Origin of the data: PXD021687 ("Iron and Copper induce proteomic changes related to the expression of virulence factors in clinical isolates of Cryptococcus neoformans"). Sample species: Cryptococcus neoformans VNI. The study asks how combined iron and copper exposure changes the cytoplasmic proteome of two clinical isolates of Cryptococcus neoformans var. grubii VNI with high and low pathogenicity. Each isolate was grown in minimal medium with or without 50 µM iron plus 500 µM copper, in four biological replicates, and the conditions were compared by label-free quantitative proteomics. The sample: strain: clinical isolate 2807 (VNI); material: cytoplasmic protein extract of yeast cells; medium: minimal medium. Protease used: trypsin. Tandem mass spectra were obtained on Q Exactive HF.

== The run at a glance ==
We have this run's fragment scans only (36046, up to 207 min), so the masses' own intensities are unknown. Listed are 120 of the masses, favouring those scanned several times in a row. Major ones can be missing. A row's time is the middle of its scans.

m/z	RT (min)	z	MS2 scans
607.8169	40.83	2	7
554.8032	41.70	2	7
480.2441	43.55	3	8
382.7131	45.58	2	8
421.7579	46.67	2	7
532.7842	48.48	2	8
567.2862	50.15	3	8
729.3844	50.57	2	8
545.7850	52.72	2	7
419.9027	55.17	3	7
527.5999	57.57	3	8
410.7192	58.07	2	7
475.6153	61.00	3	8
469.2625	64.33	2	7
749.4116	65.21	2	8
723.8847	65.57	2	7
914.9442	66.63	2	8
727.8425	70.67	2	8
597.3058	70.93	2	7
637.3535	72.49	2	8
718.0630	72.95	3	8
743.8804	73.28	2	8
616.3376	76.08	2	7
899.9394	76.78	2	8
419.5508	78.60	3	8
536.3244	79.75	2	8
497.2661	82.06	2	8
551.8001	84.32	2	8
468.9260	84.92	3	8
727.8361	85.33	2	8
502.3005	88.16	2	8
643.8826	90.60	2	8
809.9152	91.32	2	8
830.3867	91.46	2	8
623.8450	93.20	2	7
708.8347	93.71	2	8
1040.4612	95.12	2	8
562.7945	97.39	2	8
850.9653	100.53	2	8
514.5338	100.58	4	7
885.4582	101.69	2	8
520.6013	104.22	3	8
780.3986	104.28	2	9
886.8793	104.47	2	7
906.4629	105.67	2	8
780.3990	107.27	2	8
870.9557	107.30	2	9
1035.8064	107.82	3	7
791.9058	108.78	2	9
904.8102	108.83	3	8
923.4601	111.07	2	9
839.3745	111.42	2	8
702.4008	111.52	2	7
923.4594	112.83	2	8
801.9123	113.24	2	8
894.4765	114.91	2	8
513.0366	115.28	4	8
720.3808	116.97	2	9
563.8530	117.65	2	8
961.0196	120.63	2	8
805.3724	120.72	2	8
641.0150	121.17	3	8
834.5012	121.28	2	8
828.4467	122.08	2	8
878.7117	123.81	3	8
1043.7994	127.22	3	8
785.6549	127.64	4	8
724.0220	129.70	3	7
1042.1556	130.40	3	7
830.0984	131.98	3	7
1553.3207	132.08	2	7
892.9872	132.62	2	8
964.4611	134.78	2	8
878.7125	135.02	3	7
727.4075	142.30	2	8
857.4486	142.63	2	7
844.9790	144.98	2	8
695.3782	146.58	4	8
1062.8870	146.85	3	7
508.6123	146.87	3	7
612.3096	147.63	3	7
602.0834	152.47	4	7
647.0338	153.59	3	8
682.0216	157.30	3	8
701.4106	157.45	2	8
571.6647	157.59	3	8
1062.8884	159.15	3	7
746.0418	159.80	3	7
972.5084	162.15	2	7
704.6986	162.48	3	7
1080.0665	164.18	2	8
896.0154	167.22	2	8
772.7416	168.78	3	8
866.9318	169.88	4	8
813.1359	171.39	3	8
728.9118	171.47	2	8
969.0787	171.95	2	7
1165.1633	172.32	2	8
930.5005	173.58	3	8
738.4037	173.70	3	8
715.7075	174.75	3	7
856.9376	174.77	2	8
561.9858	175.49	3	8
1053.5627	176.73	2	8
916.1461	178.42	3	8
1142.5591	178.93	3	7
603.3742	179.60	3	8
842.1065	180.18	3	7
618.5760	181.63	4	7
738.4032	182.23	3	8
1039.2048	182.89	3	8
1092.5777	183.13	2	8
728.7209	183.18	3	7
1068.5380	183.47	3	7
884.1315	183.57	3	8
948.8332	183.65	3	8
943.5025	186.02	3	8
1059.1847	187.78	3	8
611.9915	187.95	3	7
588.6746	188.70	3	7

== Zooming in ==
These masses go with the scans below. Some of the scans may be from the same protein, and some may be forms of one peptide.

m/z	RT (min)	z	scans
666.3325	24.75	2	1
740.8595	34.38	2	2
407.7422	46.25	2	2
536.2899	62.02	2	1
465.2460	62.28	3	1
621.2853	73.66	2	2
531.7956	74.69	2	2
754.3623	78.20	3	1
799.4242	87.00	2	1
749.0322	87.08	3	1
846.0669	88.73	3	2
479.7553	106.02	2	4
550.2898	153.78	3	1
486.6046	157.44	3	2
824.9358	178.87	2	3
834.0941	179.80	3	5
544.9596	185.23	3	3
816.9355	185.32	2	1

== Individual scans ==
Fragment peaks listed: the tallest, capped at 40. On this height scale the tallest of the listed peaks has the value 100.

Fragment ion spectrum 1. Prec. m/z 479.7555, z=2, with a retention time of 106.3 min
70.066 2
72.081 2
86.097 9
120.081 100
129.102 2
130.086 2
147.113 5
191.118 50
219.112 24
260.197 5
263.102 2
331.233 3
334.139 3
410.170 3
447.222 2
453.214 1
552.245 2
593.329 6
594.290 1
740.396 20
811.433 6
Call: FAFDFALK, probability 99%
Fragment matches: 86.10: imm. L/I; 120.08: imm. F; 129.10: y1-H2O; 130.09: y1-NH3; 147.11: y1; 191.12: a2; 219.11: b2; 260.20: y2; 263.10: int FD; 331.23: y3; 334.14: int AFD; 410.17: int FDF; 447.22: int DFAL; 593.33: y5; 740.40: y6; 811.43: y7

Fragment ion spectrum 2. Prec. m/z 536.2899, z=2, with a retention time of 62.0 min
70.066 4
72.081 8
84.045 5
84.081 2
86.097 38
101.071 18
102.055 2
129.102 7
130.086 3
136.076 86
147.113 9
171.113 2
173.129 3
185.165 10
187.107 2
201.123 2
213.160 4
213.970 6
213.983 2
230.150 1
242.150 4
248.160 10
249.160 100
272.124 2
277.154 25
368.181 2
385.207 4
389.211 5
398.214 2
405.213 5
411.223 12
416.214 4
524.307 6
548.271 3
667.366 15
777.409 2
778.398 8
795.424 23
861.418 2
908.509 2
Call: not identified

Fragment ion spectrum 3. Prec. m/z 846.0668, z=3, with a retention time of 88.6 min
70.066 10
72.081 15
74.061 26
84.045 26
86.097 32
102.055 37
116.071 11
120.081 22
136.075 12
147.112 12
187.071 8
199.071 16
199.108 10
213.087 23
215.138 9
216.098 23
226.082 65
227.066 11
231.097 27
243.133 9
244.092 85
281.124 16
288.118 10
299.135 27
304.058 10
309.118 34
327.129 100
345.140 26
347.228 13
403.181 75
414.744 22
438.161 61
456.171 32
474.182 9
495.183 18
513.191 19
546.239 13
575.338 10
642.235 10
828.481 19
Call: ENTEGEYSGLEHQSFPGVVESLK, probability 90%
Fragment matches: 70.07: imm. P; 72.08: imm. V; 74.06: y1++; 84.05: imm. E-H2O; 86.10: imm. L/I; 102.06: a1; 120.08: imm. F; 136.08: imm. Y; 147.11: y1; 187.07: int EG; 213.09: int TE-H2O; 215.14: int LE-CO; 216.10: a2; 226.08: b2-H2O; 227.07: b2-NH3; 231.10: int TE; 243.13: int LE; 244.09: b2; 288.12: int TEG; 327.13: b3-H2O; 345.14: b3; 347.23: y3; 414.74: y8++; 456.17: b4-H2O; 474.18: b4; 513.19: b5-H2O; 575.34: y5; 642.24: b6-H2O; 828.48: y8

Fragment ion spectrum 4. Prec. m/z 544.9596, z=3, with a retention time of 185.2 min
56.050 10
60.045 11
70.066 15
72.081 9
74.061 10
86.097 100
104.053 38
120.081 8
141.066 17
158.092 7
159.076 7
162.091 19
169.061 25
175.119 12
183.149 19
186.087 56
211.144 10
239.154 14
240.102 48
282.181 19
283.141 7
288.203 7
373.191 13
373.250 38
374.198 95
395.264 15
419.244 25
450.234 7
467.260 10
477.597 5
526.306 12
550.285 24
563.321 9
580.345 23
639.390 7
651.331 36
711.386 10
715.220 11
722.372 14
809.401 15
Call: ANPIALMLSATMMLR, probability 99%
Fragment matches: 60.05: imm. S; 70.07: imm. P; 74.06: imm. T; 86.10: imm. L/I; 104.05: imm. M; 141.07: int SA-H2O; 158.09: a2; 159.08: int SA; 169.06: b2-NH3; 175.12: y1; 183.15: int PI-CO; 186.09: b2; 211.14: int PI; 282.18: int PIA; 283.14: b3; 288.20: y2; 395.26: int PIAL; 419.24: y3; 450.23: b5-NH3; 467.26: b5; 526.31: int PIALM; 550.29: y4; 563.32: b6-NH3; 580.35: b6; 639.39: int PIALML; 651.33: y5; 711.39: b7; 722.37: y6; 809.40: y7

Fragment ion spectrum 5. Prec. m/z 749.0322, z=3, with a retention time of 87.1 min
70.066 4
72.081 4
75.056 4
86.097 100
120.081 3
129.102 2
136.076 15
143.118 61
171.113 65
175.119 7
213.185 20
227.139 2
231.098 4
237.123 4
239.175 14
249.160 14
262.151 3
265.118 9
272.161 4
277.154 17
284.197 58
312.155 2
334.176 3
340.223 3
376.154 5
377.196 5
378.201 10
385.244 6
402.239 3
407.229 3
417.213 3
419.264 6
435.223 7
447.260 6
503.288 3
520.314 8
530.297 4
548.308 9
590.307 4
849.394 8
Call: GILYTPVDQSGHNSWNVAMR, probability 90%
Fragment matches: 70.07: imm. P; 72.08: imm. V; 86.10: imm. L/I; 136.08: imm. Y; 143.12: a2; 171.11: b2; 175.12: y1; 237.12: int YT-CO; 249.16: int LY-CO; 265.12: int YT; 277.15: int LY; 284.20: b3; 312.16: int PVD; 377.20: y3; 378.20: int LYT; 419.26: a4; 447.26: b4; 520.31: a5; 530.30: b5-H2O; 548.31: b5; 590.31: y5; 849.39: y15++

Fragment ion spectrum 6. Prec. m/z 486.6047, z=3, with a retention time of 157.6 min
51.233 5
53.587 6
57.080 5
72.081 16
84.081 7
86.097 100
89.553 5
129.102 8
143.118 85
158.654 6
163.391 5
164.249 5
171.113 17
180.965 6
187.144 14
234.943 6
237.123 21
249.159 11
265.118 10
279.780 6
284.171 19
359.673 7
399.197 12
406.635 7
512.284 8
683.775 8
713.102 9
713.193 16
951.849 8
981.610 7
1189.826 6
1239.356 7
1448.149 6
Call: no confident match

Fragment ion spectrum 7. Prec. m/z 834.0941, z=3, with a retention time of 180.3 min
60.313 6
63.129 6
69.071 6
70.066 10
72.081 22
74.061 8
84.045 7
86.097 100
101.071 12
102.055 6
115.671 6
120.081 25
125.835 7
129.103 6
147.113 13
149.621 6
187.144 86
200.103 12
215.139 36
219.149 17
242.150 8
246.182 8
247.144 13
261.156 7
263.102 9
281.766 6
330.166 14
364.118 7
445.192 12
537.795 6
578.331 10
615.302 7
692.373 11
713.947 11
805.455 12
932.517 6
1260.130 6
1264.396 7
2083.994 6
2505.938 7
Call: unknown

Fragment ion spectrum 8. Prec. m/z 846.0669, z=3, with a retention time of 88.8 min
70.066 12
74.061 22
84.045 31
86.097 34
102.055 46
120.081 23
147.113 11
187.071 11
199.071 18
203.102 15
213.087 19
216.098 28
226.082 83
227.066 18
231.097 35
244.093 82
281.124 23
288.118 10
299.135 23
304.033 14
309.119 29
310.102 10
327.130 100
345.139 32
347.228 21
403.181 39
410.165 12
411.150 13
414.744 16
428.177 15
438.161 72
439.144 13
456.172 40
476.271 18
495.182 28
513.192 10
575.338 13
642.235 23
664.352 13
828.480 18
Same precursor as scan 3 and at about the same time. Recurring here: that scan's b2, b3, y1, y1++, y3, y5, y8 and y8++.
Call: ENTEGEYSGLEHQSFPGVVESLK, probability 90%
Fragment matches: 70.07: imm. P; 74.06: y1++; 84.05: imm. E-H2O; 86.10: imm. L/I; 102.06: a1; 120.08: imm. F; 147.11: y1; 187.07: int EG; 203.10: int TE-CO; 213.09: int TE-H2O; 216.10: a2; 226.08: b2-H2O; 227.07: b2-NH3; 231.10: int TE; 244.09: b2; 288.12: int TEG; 327.13: b3-H2O; 345.14: b3; 347.23: y3; 414.74: y8++; 456.17: b4-H2O; 476.27: y4; 513.19: b5-H2O; 575.34: y5; 642.24: b6-H2O; 664.35: y12++; 828.48: y8

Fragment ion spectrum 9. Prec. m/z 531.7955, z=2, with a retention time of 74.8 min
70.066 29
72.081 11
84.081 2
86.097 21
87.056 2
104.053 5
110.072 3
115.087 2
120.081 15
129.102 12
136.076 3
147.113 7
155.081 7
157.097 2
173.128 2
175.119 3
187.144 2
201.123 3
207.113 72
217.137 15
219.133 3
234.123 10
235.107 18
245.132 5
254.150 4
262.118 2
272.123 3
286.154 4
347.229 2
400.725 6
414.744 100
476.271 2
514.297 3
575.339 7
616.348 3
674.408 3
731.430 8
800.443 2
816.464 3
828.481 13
Compared with scan 3, this peptide measures about 1473.60 Da lighter. The peaks in common include that scan's y1, y3, y5, y8 and y8++.
Call: SFPGVVESLK, probability 99%
Fragment matches: 70.07: imm. P; 72.08: imm. V; 84.08: imm. K-NH3; 86.10: imm. L/I; 120.08: imm. F; 129.10: y1-H2O; 147.11: y1; 155.08: int PG; 157.10: int GV; 173.13: int SL-CO; 201.12: int SL; 207.11: a2; 235.11: b2; 254.15: int PGV; 347.23: y3; 414.74: y8++; 476.27: y4; 575.34: y5; 674.41: y6; 731.43: y7; 828.48: y8

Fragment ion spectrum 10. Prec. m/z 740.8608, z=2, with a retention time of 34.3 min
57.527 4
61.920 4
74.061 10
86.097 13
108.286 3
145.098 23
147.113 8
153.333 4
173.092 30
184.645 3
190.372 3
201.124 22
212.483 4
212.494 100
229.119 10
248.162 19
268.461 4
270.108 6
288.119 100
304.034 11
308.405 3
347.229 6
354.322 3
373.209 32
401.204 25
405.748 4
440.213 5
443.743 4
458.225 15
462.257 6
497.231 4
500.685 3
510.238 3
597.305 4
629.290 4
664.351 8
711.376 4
Call: TADIGGNSTTTDVTK, probability 99%
Fragment matches: 74.06: a1; 86.10: imm. L/I; 145.10: a2; 147.11: y1; 173.09: b2; 201.12: int VT; 229.12: int DI; 248.16: y2; 270.11: b3-H2O; 288.12: b3; 347.23: y3; 373.21: a4; 401.20: b4; 440.21: b5-H2O; 458.23: b5; 462.26: y4; 497.23: b6-H2O; 597.31: y12++; 629.29: b7; 664.35: y6

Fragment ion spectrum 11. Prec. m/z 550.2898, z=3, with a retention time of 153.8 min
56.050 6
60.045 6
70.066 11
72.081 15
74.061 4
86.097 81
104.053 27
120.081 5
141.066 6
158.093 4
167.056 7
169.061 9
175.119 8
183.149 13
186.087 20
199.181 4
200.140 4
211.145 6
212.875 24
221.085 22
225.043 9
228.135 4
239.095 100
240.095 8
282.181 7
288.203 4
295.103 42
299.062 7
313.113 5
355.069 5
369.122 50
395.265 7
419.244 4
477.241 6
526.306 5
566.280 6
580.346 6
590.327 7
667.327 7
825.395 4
Relative to scan 4, this peptide measures about 15.99 Da heavier. Recurring here: that scan's b2, b6, y1, y2 and y3. Shifted by that mass: that scan's y4 to 566.28, y5 to 667.33, y7 to 825.40.
Call: ANPIALMLSATM[+15.9949]MLR, probability 95%
Fragment matches: 60.05: imm. S; 70.07: imm. P; 74.06: imm. T; 86.10: imm. L/I; 104.05: imm. M; 158.09: a2; 169.06: b2-NH3; 175.12: y1; 186.09: b2; 282.18: int PIA; 288.20: y2; 395.27: int PIAL; 419.24: y3; 526.31: int PIALM; 566.28: y4; 580.35: b6; 667.33: y5; 825.40: y7

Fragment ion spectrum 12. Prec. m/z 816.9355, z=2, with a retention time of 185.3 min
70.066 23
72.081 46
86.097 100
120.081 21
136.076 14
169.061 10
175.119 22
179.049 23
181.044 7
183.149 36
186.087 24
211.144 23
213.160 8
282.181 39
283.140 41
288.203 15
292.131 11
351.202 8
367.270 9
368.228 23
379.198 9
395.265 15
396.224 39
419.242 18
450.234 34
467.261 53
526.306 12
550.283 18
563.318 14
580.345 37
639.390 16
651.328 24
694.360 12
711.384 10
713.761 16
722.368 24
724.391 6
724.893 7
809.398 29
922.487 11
Same neutral mass as scan 4, in a different charge state and at about the same time. The peaks in common include that scan's b7, y1, y2, y3, y4, y5, y6 and y7.
Call: ANPIALMLSATMMLR, probability 98%
Fragment matches: 70.07: imm. P; 86.10: imm. L/I; 169.06: b2-NH3; 175.12: y1; 183.15: int PI-CO; 186.09: b2; 211.14: int PI; 282.18: int PIA; 283.14: b3; 288.20: y2; 368.23: a4; 379.20: b4-NH3; 395.27: int PIAL; 396.22: b4; 419.24: y3; 450.23: b5-NH3; 467.26: b5; 526.31: int PIALM; 550.28: y4; 563.32: b6-NH3; 580.35: b6; 639.39: int PIALML; 651.33: y5; 694.36: b7-NH3; 711.38: b7; 722.37: y6; 724.39: y13++; 724.89: y13++ isotope; 809.40: y7; 922.49: y8

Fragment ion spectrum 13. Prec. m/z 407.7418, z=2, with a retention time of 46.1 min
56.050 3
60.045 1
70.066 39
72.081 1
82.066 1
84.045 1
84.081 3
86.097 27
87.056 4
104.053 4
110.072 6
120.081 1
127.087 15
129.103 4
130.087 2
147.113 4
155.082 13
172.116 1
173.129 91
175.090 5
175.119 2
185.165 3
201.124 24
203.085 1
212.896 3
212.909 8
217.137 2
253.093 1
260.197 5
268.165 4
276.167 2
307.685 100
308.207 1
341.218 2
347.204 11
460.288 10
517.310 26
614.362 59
Call: SLPGLATR, probability 99%
Fragment matches: 60.05: a1; 70.07: imm. P; 86.10: imm. L/I; 127.09: int PG-CO; 155.08: int PG; 173.13: a2; 175.12: y1; 201.12: b2; 268.17: int LPG; 276.17: y2; 307.69: y6++; 347.20: y3; 460.29: y4; 517.31: y5; 614.36: y6

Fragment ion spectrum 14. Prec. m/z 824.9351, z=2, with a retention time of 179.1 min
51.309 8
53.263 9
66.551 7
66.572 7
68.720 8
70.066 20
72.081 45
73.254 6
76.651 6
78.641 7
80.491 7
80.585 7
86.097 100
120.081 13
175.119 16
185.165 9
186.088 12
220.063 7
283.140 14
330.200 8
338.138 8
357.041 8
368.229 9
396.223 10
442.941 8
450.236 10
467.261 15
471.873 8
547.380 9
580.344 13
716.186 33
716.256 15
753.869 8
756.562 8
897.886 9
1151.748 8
The same neutral mass as scan 11, at another charge, but 25 min later. A modification may sit on another residue here, which would move the fragments between the two sites. Recurring here: scan 11's b2, b6 and y1.
Call: ANPIALM[+15.9949]LSATMMLR, probability 50% or ANPIALMLSATM[+15.9949]MLR, probability 20% or ANPIALMLSATMM[+15.9949]LR, probability 15%
Localization is not certain.
Fragment matches (best match): 70.07: imm. P; 86.10: imm. L/I; 175.12: y1; 186.09: b2; 283.14: b3; 368.23: a4; 396.22: b4; 450.24: b5-NH3; 467.26: b5; 580.34: b6

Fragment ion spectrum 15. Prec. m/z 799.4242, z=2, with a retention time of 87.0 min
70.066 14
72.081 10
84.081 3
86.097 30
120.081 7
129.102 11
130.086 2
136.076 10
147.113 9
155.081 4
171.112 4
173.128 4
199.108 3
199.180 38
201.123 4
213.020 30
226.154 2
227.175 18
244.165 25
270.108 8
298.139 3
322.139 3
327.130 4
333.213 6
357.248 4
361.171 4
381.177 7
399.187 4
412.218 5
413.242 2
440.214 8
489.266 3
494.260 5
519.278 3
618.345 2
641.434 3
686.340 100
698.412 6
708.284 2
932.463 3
Call: LIPGDGIGQEVADSVK, probability 85%
Fragment matches: 70.07: imm. P; 72.08: imm. V; 84.08: imm. K-NH3; 86.10: imm. L/I; 129.10: y1-H2O; 130.09: y1-NH3; 147.11: y1; 155.08: int PG; 171.11: int GI; 199.18: a2; 227.18: b2; 270.11: int PGD; 327.13: int PGDG; 333.21: y3; 440.21: int PGDGI; 519.28: y5; 618.35: y6; 686.34: y14++; 932.46: y9

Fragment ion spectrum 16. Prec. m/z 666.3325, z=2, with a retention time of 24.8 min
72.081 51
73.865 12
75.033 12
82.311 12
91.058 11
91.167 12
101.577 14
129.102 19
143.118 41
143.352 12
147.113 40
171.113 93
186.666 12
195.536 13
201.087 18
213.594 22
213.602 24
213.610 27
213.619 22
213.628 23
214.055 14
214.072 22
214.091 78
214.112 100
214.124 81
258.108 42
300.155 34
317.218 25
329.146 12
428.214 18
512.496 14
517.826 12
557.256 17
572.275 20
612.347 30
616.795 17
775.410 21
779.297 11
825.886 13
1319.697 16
Call: VAEQEYGHTGIK, probability 99%
Fragment matches: 72.08: imm. V; 129.10: y1-H2O; 143.12: a2; 147.11: y1; 171.11: b2; 300.16: b3; 317.22: y3; 329.15: int AEQ; 428.21: b4; 557.26: b5; 572.28: y10-H2O++; 612.35: y6; 616.80: y11++; 775.41: y7

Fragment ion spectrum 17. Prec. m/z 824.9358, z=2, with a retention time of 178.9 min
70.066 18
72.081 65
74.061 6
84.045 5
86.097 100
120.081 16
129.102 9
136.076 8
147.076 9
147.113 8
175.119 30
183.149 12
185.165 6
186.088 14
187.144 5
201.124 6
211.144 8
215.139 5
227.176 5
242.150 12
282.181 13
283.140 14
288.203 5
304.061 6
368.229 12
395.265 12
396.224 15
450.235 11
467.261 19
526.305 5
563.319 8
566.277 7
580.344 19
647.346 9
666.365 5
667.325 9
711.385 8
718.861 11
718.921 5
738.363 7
The same neutral mass as scan 11, at another charge, but 25 min later. A modification may sit on another residue here, which would move the fragments between the two sites. The peaks in common include scan 11's b2, b6, y1, y2, y4 and y5.
Call: ANPIALMLSATMM[+15.9949]LR, probability 50% or ANPIALMLSATM[+15.9949]MLR, probability 45%
Localization is not certain.
Fragment matches (best match): 70.07: imm. P; 74.06: imm. T; 86.10: imm. L/I; 175.12: y1; 183.15: int PI-CO; 186.09: b2; 201.12: int LS; 211.14: int PI; 282.18: int PIA; 283.14: b3; 288.20: y2; 368.23: a4; 395.27: int PIAL; 396.22: b4; 450.24: b5-NH3; 467.26: b5; 526.31: int PIALM; 563.32: b6-NH3; 566.28: y4; 580.34: b6; 667.33: y5; 711.39: b7; 738.36: y6

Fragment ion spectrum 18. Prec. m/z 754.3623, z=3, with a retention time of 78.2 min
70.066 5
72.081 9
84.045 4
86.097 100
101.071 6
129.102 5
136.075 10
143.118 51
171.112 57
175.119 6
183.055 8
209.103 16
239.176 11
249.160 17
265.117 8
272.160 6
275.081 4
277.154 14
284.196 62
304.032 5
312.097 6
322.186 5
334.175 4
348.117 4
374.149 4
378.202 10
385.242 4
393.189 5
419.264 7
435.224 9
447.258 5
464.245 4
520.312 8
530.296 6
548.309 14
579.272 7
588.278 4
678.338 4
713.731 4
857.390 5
Against scan 5, this peptide measures about 15.99 Da heavier. The peaks in common include scan 5's b2, b3, b4, b5 and y1. Shifted by that mass, divided by the ion's charge: that scan's y3 to 393.19, y15++ to 857.39.
Call: GILYTPVDQSGHNSWNVAM[+15.9949]R, probability 90%
Fragment matches: 70.07: imm. P; 72.08: imm. V; 84.05: imm. Q-NH3; 86.10: imm. L/I; 101.07: imm. Q; 136.08: imm. Y; 143.12: a2; 171.11: b2; 175.12: y1; 249.16: int LY-CO; 265.12: int YT; 277.15: int LY; 284.20: b3; 378.20: int LYT; 393.19: y3; 419.26: a4; 447.26: b4; 520.31: a5; 530.30: b5-H2O; 548.31: b5; 857.39: y15++

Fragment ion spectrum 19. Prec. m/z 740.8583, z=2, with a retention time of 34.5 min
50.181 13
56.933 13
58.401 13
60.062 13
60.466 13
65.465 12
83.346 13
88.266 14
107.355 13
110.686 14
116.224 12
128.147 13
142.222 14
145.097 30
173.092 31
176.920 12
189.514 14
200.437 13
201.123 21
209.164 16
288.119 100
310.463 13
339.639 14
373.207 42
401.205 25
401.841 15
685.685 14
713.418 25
Same precursor as scan 10 and at about the same time. Shared peaks include scan 10's b2, b3 and b4.
Call: TADIGGNSTTTDVTK, probability 60%
Fragment matches: 145.10: a2; 173.09: b2; 288.12: b3; 373.21: a4; 401.21: b4

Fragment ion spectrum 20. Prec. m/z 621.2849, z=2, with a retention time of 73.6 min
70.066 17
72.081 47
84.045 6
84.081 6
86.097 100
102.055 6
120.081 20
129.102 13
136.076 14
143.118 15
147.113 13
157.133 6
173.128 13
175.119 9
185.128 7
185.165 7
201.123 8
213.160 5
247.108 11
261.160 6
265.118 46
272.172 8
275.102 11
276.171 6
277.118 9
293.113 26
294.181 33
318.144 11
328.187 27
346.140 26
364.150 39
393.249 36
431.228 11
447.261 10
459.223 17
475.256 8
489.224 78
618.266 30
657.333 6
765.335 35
Call: EYALFEPGC[+57.0215]R, probability 99%
Fragment matches: 70.07: imm. P; 84.05: imm. E-H2O; 86.10: imm. L/I; 102.06: a1; 120.08: imm. F; 136.08: imm. Y; 157.13: int AL-CO; 175.12: y1; 185.13: int AL; 261.16: int LF; 265.12: a2; 275.10: b2-H2O; 277.12: int FE; 293.11: b2; 346.14: b3-H2O; 364.15: b3; 459.22: b4-H2O; 489.22: y4; 618.27: y5; 765.34: y6

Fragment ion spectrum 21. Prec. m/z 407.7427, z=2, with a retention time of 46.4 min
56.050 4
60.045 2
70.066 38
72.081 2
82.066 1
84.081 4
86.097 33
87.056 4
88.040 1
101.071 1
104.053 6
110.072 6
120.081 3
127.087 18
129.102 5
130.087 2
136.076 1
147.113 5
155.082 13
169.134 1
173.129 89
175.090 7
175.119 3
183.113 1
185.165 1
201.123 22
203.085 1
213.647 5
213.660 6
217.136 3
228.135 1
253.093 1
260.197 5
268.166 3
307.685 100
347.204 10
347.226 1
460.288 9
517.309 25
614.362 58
The same precursor as scan 13 and at about the same time. Shared peaks include scan 13's b2, y1, y3, y4, y5, y6 and y6++.
Call: SLPGLATR, probability 99%
Fragment matches: 60.05: a1; 70.07: imm. P; 86.10: imm. L/I; 127.09: int PG-CO; 155.08: int PG; 173.13: a2; 175.12: y1; 183.11: b2-H2O; 201.12: b2; 268.17: int LPG; 307.69: y6++; 347.20: y3; 460.29: y4; 517.31: y5; 614.36: y6

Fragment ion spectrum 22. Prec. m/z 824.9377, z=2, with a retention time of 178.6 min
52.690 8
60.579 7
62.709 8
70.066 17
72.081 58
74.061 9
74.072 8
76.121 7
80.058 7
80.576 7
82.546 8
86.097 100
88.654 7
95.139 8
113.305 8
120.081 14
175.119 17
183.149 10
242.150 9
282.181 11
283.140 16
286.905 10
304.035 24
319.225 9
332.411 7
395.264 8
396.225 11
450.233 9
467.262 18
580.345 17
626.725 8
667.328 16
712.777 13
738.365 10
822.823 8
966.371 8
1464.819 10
Call: ANPIALMLSATM[+15.9949]MLR, probability 45% or ANPIALMLSATMM[+15.9949]LR, probability 40%
Localization is not certain.
Fragment matches (best match): 70.07: imm. P; 74.06: imm. T; 86.10: imm. L/I; 175.12: y1; 282.18: int PIA; 283.14: b3; 395.26: int PIAL; 396.23: b4; 450.23: b5-NH3; 467.26: b5; 580.35: b6; 667.33: y5; 738.37: y6

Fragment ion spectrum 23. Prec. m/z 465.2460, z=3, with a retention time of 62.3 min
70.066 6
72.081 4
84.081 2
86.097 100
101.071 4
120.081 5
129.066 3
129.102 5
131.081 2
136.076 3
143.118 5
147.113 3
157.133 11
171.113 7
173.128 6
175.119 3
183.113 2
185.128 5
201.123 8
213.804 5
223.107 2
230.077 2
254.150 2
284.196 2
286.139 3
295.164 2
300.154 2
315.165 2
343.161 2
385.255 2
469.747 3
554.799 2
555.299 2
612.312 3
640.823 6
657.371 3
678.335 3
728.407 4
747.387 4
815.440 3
Call: LGDGLFLNTC[+57.0215]KR, probability 99%
Fragment matches: 84.08: imm. K-NH3; 86.10: imm. L/I; 120.08: imm. F; 143.12: a2; 171.11: b2; 175.12: y1; 230.08: int GDG; 286.14: b3; 315.17: a4; 343.16: b4; 469.75: y7++; 554.80: y9++; 555.30: y9++ isotope; 612.31: y10++; 640.82: y11++; 678.34: y5

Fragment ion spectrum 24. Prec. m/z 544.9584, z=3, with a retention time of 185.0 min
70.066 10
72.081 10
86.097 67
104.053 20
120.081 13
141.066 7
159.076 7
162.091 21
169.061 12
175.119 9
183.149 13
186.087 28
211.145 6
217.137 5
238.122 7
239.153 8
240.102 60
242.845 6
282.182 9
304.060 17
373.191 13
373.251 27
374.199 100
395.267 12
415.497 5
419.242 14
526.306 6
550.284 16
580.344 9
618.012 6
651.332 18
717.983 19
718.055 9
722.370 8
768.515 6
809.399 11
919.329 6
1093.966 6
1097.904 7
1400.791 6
The same neutral mass as scan 12, at another charge and at about the same time. The peaks in common include scan 12's b2, b6, y1, y3, y4, y5, y6 and y7.
Call: ANPIALMLSATMMLR, probability 99%
Fragment matches: 70.07: imm. P; 86.10: imm. L/I; 104.05: imm. M; 169.06: b2-NH3; 175.12: y1; 186.09: b2; 282.18: int PIA; 395.27: int PIAL; 419.24: y3; 526.31: int PIALM; 550.28: y4; 580.34: b6; 651.33: y5; 722.37: y6; 809.40: y7

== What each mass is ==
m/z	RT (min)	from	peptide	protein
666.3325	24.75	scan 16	VAEQEYGHTGIK	Isocitrate dehydrogenase [NAD] subunit 1, mitochondrial (J9VXW3)
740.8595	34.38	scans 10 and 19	TADIGGNSTTTDVTK	Isocitrate dehydrogenase [NAD] subunit 1, mitochondrial (J9VXW3)
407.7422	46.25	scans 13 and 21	SLPGLATR	Isocitrate dehydrogenase [NAD] subunit 1, mitochondrial (J9VXW3)
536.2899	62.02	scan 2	unlabelled	-
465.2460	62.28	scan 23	LGDGLFLNTC[+57.0215]KR	Isocitrate dehydrogenase [NAD] subunit 1, mitochondrial (J9VXW3)
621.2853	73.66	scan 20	EYALFEPGC[+57.0215]R	Isocitrate dehydrogenase [NAD] subunit 1, mitochondrial (J9VXW3)
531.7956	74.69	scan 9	SFPGVVESLK	Isocitrate dehydrogenase [NAD] subunit 1, mitochondrial (J9VXW3)
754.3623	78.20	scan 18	GILYTPVDQSGHNSWNVAM[+15.9949]R	Isocitrate dehydrogenase [NAD] subunit 1, mitochondrial (J9VXW3)
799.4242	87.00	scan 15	LIPGDGIGQEVADSVK	Isocitrate dehydrogenase [NAD] subunit 1, mitochondrial (J9VXW3)
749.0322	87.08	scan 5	GILYTPVDQSGHNSWNVAMR	Isocitrate dehydrogenase [NAD] subunit 1, mitochondrial (J9VXW3)
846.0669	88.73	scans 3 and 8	ENTEGEYSGLEHQSFPGVVESLK	Isocitrate dehydrogenase [NAD] subunit 1, mitochondrial (J9VXW3)
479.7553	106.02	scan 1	FAFDFALK	Isocitrate dehydrogenase [NAD] subunit 1, mitochondrial (J9VXW3)
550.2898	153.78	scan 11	ANPIALMLSATM[+15.9949]MLR	Isocitrate dehydrogenase [NAD] subunit 1, mitochondrial (J9VXW3)
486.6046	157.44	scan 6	unlabelled	-
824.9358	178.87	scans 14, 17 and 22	ANPIALMLSATMM[+15.9949]LR (site uncertain)	Isocitrate dehydrogenase [NAD] subunit 1, mitochondrial (J9VXW3)
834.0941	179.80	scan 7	unlabelled	-
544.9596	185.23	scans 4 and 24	ANPIALMLSATMMLR	Isocitrate dehydrogenase [NAD] subunit 1, mitochondrial (J9VXW3)
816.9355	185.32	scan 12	ANPIALMLSATMMLR	Isocitrate dehydrogenase [NAD] subunit 1, mitochondrial (J9VXW3)

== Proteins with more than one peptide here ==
- Scans 1, 3, 4, 5, 8, 9, 10, 11, 12, 13, 14, 15, 16, 17, 18, 20, 21, 22, 23 and 24: 11 peptides of Isocitrate dehydrogenase [NAD] subunit 1, mitochondrial (CNAG_07851, J9VXW3). These scans cover residues 49-64, 108-127, 141-148, 159-181, 194-201, 218-241, 296-305, 317-331 and 357-371 of its 378 residues. Scan 19 may belong here too.